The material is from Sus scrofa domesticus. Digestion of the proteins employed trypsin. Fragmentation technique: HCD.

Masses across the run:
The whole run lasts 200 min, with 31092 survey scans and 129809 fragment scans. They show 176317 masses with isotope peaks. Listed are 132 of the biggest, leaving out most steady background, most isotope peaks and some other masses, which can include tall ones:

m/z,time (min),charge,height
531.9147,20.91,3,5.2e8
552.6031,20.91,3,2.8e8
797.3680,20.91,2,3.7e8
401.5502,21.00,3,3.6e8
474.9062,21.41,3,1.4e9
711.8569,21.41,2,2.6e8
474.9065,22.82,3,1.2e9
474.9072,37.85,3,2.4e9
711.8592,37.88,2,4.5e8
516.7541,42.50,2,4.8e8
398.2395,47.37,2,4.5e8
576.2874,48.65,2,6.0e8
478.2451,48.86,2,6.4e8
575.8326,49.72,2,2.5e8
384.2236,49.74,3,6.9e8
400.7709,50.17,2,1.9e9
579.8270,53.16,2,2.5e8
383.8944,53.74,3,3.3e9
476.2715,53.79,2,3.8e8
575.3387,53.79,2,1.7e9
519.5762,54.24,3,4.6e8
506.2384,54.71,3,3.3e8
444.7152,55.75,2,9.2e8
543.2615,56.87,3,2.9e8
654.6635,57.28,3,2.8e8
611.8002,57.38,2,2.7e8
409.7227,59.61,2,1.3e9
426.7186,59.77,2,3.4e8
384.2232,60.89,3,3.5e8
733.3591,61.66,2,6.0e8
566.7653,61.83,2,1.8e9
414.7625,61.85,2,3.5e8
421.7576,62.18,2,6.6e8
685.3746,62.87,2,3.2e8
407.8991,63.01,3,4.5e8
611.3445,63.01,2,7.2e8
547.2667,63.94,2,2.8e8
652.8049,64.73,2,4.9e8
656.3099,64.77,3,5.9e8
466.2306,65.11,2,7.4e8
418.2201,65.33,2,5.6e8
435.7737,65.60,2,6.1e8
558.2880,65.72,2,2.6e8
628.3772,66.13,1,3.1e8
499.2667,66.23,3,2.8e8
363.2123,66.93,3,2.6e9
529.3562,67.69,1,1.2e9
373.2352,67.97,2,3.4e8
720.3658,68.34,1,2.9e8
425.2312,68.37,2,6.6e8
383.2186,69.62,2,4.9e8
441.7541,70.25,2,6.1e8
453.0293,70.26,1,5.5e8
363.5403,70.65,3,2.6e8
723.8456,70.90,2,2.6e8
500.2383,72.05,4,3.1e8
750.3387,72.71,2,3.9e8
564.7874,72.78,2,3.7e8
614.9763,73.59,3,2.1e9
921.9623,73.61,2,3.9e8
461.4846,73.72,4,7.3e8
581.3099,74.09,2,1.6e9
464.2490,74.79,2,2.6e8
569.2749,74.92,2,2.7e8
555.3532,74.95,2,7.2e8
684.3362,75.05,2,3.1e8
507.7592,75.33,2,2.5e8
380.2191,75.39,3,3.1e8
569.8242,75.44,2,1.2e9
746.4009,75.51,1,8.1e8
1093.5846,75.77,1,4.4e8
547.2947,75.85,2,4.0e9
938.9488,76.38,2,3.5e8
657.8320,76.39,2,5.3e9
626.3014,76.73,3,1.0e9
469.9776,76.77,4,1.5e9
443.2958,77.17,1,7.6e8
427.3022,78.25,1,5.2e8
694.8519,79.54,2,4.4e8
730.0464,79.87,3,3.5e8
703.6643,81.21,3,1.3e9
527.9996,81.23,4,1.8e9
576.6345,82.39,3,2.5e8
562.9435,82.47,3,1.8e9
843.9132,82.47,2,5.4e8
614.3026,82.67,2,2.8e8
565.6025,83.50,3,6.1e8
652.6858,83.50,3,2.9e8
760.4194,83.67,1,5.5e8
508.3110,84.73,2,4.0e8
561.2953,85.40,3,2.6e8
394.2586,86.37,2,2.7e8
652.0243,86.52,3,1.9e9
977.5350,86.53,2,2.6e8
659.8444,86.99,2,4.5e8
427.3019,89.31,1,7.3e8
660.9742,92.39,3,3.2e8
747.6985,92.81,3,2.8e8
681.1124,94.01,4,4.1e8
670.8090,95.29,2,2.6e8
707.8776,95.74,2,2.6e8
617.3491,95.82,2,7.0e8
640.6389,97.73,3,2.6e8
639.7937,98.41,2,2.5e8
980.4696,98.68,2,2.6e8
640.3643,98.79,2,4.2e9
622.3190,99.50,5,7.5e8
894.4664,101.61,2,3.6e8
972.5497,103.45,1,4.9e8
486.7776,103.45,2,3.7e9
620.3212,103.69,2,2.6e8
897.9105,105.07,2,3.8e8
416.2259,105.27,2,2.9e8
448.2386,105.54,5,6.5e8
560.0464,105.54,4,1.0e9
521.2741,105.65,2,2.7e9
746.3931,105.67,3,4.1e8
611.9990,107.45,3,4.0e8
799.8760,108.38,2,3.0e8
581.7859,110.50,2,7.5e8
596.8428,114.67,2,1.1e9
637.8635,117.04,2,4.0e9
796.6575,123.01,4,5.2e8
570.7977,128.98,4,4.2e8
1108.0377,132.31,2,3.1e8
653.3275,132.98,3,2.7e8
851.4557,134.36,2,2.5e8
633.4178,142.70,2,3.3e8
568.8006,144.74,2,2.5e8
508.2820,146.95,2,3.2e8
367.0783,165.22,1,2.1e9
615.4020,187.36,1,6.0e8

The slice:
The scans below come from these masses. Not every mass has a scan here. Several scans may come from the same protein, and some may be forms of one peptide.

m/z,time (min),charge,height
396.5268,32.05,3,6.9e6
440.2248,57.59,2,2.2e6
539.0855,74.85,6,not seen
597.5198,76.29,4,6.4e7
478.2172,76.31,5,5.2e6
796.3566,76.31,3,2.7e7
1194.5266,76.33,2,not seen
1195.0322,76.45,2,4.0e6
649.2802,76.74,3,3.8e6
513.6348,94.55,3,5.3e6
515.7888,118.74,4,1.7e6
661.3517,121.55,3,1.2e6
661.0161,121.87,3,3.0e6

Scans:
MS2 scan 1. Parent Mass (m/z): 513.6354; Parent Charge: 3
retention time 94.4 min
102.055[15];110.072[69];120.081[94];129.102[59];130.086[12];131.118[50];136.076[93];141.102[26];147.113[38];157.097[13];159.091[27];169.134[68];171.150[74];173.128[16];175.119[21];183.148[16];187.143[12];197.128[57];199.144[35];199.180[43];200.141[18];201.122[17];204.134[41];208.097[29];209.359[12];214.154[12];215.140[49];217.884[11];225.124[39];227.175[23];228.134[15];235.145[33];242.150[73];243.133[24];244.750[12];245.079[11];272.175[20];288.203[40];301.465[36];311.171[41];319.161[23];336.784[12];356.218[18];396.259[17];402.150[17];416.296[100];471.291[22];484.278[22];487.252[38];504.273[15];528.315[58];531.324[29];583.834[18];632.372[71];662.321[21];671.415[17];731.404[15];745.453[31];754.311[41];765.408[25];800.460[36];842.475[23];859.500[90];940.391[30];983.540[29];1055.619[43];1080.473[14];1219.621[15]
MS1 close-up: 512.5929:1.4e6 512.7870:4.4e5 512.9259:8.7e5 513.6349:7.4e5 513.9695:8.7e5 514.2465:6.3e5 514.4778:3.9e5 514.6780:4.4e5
Proposed sequence: LQLEPVNITDLRK
P(correct): 99%
Assignments: y_1 (147.113), y_3 (416.296), y_4 (531.324), y_5 (632.372), y_6 (745.453), y_7 (859.500), y_9 (1055.619), y_9²⁺ (528.315), b_2 (242.150), b_4 (484.278), y_1-H2O (129.102), y_1-NH3 (130.086), y_3-NH3²⁺ (200.141), y_7-NH3 (842.475), y_10-H2O²⁺ (583.834), b_2-NH3 (225.124), a_2 (214.154), int PVN (311.171), imm(E) (102.055)

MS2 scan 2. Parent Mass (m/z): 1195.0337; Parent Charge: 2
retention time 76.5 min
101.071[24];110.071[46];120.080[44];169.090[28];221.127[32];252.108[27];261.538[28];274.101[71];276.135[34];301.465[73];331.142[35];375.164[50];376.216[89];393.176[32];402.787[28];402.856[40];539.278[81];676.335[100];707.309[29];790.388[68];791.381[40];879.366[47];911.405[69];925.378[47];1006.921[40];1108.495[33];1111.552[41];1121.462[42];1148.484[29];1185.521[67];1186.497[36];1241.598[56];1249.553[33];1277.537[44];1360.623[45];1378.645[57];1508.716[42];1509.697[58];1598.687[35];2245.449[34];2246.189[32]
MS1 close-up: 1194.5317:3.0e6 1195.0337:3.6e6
Proposed sequence: GDTFQC[+57.0215]AVMHEALHN[+0.9840]HYTQK picked at isotope +1
P(correct): 90%
Assignments: y_3 (376.216), y_4 (539.278), y_5 (676.335), y_6 (791.381), y_10 (1241.598), y_11 (1378.645), y_12 (1509.697), y_18²⁺ (1108.495), b_3 (274.101), b_8 (879.366), b_16²⁺ (925.378), b_17²⁺ (1006.921), b_19²⁺ (1121.462), y_7-NH3 (911.405), y_11-H2O (1360.623), precursor-H2O²⁺ (1185.521), int FQ (276.135), int C[+57.0215]AV (331.142), int YTQ-H2O (375.164), int YTQ (393.176), imm(Q) (101.071), imm(H) (110.071), imm(F) (120.080)

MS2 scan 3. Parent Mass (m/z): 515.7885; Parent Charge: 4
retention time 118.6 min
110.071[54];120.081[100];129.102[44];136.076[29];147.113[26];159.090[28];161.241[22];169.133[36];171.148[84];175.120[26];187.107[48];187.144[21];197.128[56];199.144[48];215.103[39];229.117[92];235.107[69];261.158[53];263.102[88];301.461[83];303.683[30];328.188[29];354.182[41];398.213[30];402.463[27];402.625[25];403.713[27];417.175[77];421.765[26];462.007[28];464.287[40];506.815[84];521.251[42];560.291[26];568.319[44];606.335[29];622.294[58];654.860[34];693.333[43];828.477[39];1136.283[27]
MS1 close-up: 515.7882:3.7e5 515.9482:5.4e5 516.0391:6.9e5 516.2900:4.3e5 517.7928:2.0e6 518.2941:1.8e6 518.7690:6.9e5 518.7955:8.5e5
Proposed sequence: IDVVPVEPHFVFLGIHGGK
P(correct): 99%
Assignments: y_1 (147.113), y_3 (261.158), y_4 (398.213), y_6 (568.319), y_8 (828.477), y_11²⁺ (606.335), y_12²⁺ (654.860), b_2 (229.117), b_3 (328.188), y_1-H2O (129.102), y_2-NH3 (187.107), imm(H) (110.071), imm(F) (120.081)

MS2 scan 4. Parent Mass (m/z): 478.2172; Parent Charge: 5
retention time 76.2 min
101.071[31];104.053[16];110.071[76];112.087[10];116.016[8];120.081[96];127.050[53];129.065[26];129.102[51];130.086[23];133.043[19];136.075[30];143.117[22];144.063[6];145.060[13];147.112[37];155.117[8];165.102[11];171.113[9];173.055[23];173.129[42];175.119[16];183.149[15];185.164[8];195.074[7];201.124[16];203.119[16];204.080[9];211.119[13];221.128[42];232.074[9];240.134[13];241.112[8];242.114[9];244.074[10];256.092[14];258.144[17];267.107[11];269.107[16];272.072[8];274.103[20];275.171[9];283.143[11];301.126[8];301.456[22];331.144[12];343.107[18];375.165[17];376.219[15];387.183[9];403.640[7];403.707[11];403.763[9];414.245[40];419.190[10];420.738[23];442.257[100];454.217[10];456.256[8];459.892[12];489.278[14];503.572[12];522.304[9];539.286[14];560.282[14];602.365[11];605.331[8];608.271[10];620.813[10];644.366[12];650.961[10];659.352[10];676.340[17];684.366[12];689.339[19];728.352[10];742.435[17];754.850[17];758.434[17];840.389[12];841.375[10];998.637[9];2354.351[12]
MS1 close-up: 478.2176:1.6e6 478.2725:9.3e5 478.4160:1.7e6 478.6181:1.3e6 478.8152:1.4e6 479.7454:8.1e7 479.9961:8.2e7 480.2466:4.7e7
Proposed sequence: GDTFQC[+57.0215]AVMHEALHNHYTQK
P(correct): 99%
Assignments: y_1 (147.112), y_2 (275.171), y_3 (376.219), y_4 (539.286), y_5 (676.340), y_10²⁺ (620.813), y_11²⁺ (689.339), y_11³⁺ (459.892), y_12²⁺ (754.850), y_12³⁺ (503.572), y_14³⁺ (560.282), b_2 (173.055), b_3 (274.103), y_1-H2O (129.102), y_1-NH3 (130.086), y_2-NH3 (258.144), y_6-NH3²⁺ (387.183), b_3-H2O (256.092), a_2 (145.060), int C[+57.0215]AV (331.144), imm(Q) (101.071), imm(M) (104.053), imm(H) (110.071), imm(F) (120.081), imm(C(cam)) (133.043), imm(Y) (136.075)

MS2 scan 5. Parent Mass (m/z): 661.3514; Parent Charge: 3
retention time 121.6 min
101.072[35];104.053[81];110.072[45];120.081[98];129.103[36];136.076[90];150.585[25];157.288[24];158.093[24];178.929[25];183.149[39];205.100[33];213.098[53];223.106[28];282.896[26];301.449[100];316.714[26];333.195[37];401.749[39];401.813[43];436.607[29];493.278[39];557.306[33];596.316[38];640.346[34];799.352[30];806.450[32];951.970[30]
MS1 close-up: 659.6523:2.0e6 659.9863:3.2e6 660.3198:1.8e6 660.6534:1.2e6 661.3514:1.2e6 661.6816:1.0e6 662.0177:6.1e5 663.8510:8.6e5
Proposed sequence: IIHEFPQYFPLGVVQHG picked at isotope +1
P(correct): 90%
Assignments: y_2 (213.098), y_6 (596.316), y_8 (806.450), b_4 (493.278), b_5 (640.346), imm(Q) (101.072), imm(H) (110.072), imm(F) (120.081), imm(Y) (136.076)

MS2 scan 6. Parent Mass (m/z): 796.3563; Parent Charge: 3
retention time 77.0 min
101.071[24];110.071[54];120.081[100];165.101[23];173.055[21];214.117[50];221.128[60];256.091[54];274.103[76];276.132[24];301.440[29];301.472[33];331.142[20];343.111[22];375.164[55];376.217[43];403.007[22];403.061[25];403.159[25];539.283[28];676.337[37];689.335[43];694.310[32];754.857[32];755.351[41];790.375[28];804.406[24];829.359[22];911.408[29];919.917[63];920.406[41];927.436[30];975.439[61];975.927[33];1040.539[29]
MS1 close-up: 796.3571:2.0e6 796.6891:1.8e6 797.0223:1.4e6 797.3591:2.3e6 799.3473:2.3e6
Same neutral mass as scan 4, in a different charge state. The peaks in common include scan 4's b_2, b_3, y_3, y_4, y_5, y_11²⁺ and y_12²⁺.
Proposed sequence: GDTFQC[+57.0215]AVMHEALHNHYTQK
P(correct): 99%
Assignments: y_3 (376.217), y_4 (539.283), y_5 (676.337), y_6 (790.375), y_7 (927.436), y_8 (1040.539), y_11²⁺ (689.335), y_12²⁺ (754.857), y_13²⁺ (804.406), y_15²⁺ (919.917), b_2 (173.055), b_3 (274.103), y_15-NH3²⁺ (911.408), y_16-NH3²⁺ (975.439), b_3-H2O (256.091), b_4-H2O (403.159), int FQ (276.132), int C[+57.0215]AV (331.142), imm(Q) (101.071), imm(H) (110.071), imm(F) (120.081)

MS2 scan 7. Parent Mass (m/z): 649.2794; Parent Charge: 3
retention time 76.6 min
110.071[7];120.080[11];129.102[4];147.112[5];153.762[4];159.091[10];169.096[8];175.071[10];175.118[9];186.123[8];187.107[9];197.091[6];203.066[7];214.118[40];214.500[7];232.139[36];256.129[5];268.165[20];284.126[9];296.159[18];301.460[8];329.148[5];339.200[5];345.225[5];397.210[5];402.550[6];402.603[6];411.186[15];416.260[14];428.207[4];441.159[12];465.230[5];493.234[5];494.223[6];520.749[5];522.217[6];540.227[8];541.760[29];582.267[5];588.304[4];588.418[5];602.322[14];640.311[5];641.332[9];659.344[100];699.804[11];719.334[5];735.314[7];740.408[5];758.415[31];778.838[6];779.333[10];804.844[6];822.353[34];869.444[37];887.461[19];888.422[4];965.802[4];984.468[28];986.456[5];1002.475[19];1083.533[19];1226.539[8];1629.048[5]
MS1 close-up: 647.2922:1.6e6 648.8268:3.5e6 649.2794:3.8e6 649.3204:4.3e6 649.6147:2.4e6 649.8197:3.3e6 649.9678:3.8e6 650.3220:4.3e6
Proposed sequence: DSVSSAWNTYDTDRDGR picked at isotope +1
P(correct): 99%
Assignments: y_1 (175.118), y_2 (232.139), y_6 (719.334), y_11²⁺ (699.804), y_12²⁺ (735.314), y_13²⁺ (778.838), y_14²⁺ (822.353), b_2 (203.066), b_3-H2O (284.126), a_2 (175.071), imm(W) (159.091), y_13²⁺ isotope (779.333)

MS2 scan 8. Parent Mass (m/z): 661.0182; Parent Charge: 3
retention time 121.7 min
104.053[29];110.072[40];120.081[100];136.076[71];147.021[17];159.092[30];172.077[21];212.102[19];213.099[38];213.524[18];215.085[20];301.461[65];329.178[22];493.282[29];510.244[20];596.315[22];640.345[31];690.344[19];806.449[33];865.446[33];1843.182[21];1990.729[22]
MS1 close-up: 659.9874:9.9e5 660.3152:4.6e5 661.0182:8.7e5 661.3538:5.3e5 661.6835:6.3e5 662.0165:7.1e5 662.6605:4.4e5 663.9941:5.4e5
Proposed sequence: IIHEFPQYFPLGVVQHG
P(correct): 90%
Assignments: y_2 (213.099), y_6 (596.315), y_8 (806.449), b_4 (493.282), b_5 (640.345), b_7 (865.446), y_4-NH3²⁺ (212.102), imm(H) (110.072), imm(F) (120.081), imm(Y) (136.076)

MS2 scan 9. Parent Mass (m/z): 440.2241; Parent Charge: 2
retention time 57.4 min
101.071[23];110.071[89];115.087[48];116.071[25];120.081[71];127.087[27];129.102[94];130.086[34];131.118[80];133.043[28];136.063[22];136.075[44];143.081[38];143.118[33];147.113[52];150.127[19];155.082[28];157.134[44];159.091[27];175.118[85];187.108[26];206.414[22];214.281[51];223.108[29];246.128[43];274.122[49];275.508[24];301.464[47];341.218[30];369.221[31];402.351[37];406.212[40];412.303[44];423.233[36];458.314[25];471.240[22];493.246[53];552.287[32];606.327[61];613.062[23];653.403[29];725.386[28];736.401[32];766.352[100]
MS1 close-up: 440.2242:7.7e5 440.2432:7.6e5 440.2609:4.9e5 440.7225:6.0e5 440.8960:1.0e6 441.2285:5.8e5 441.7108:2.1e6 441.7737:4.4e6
Proposed sequence: LC[+57.0215]LSC[+57.0215]VK
P(correct): 99%
Assignments: y_1 (147.113), y_3 (406.212), y_4 (493.246), y_5 (606.327), y_6 (766.352), b_2 (274.122), y_1-H2O (129.102), y_1-NH3 (130.086), a_2 (246.128), imm(C(cam)) (133.043)

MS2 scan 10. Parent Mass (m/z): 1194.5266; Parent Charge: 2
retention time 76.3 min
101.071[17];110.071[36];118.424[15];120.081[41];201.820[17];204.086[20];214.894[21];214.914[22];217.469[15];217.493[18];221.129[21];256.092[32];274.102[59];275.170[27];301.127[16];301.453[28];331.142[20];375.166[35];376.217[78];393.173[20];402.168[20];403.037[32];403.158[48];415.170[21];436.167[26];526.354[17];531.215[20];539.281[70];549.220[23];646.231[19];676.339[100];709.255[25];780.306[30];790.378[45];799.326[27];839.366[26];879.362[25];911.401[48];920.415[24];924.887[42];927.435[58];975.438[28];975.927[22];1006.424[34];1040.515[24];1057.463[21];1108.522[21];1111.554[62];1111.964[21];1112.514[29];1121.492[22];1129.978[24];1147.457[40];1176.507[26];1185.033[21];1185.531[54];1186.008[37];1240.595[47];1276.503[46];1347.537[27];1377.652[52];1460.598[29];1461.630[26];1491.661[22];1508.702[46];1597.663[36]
Proposed sequence: GDTFQC[+57.0215]AVMHEALHNHYTQK picked at isotope +1
P(correct): 90%
Assignments: y_2 (275.170), y_3 (376.217), y_4 (539.281), y_5 (676.339), y_6 (790.378), y_7 (927.435), y_8 (1040.515), y_9 (1111.554), y_10 (1240.595), y_11 (1377.652), y_12 (1508.702), b_3 (274.102), b_5 (549.220), b_6 (709.255), b_7 (780.306), b_8 (879.362), b_10 (1147.457), b_11 (1276.503), b_12 (1347.537), b_13 (1460.598), b_14 (1597.663), b_16²⁺ (924.887), b_17²⁺ (1006.424), y_12-NH3 (1491.661), y_15-NH3²⁺ (911.401), y_16-NH3²⁺ (975.438), b_3-H2O (256.092), b_4-H2O (403.158), b_5-H2O (531.215), b_19-H2O²⁺ (1111.964), precursor-H2O²⁺ (1185.033), precursor-NH3²⁺ (1185.531), int HY (301.127), int C[+57.0215]AV (331.142), int YTQ-H2O (375.166), int YTQ (393.173), int NHY (415.170), imm(Q) (101.071), imm(H) (110.071), imm(F) (120.081)

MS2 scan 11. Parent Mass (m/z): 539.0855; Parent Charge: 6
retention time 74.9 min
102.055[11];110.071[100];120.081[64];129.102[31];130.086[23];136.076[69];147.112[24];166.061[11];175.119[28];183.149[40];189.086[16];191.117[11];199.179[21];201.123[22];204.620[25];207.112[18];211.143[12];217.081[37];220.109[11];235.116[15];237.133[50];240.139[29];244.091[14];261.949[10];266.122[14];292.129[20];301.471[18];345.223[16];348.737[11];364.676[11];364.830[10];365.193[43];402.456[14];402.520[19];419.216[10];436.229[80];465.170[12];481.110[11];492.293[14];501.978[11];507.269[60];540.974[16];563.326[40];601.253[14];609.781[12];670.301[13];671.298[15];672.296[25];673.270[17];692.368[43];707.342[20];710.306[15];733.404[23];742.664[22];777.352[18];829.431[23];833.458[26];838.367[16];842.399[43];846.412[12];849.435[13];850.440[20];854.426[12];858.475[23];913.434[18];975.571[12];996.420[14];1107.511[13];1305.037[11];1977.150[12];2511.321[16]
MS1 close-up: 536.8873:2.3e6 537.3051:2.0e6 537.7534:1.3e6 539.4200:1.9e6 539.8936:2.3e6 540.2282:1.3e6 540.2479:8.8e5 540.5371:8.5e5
Proposed sequence: VHQAAPLSEAPHDDAHGNFQYDHEAFLGR
P(correct): 99%
Assignments: y_1 (175.119), y_3 (345.223), y_4 (492.293), y_5 (563.326), y_6 (692.368), y_7 (829.431), y_9 (1107.511), y_13²⁺ (777.352), y_17²⁺ (996.420), y_18³⁺ (710.306), y_19³⁺ (742.664), y_22³⁺ (838.367), b_2 (237.133), b_3 (365.193), b_4 (436.229), b_5 (507.269), y_10-NH3²⁺ (609.781), int PL-CO (183.149), int SE-CO (189.086), int LS (201.123), int PL (211.143), int SE (217.081), int PH (235.116), int HQ (266.122), int QY (292.129), int PHDD (465.170), int PHDDAH (673.270), imm(E) (102.055), imm(H) (110.071), imm(F) (120.081), imm(Y) (136.076)

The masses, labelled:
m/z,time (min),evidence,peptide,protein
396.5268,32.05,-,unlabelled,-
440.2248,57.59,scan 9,LC[+57.0215]LSC[+57.0215]VK,Interleukin-1 (A0A8D1DSL4)
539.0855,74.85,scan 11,VHQAAPLSEAPHDDAHGNFQYDHEAFLGR,RCN3
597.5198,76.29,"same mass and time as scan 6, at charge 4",GDTFQC[+57.0215]AVMHEALHNHYTQK,IGHG
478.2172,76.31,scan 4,GDTFQC[+57.0215]AVMHEALHNHYTQK,IGHG
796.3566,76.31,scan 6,GDTFQC[+57.0215]AVMHEALHNHYTQK,IGHG
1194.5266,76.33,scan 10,GDTFQC[+57.0215]AVMHEALHNHYTQK picked at isotope +1,IGHG
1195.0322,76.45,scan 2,GDTFQC[+57.0215]AVMHEALHN[+0.9840]HYTQK picked at isotope +1,IGHG
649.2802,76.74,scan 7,DSVSSAWNTYDTDRDGR picked at isotope +1,RCN3
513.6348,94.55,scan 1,LQLEPVNITDLRK,Interleukin-1 (A0A8D1DSL4)
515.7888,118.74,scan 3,IDVVPVEPHFVFLGIHGGK,Interleukin-1 (A0A8D1DSL4)
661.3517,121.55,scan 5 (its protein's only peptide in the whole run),IIHEFPQYFPLGVVQHG picked at isotope +1,RPA3 (rests on one peptide)
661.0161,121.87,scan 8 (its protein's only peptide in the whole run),IIHEFPQYFPLGVVQHG,RPA3 (rests on one peptide)

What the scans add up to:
- Scans 1, 3 and 9: 3 peptides of Interleukin-1 (A0A8D1DSL4). These scans cover residues 53-78 and 85-97 of its 159 residues.
- Scans 7 and 11: 2 peptides of Reticulocalbin-3 (RCN3, A0A8D1X3N0). These scans cover residues 41-69 and 123-139 of its 335 residues.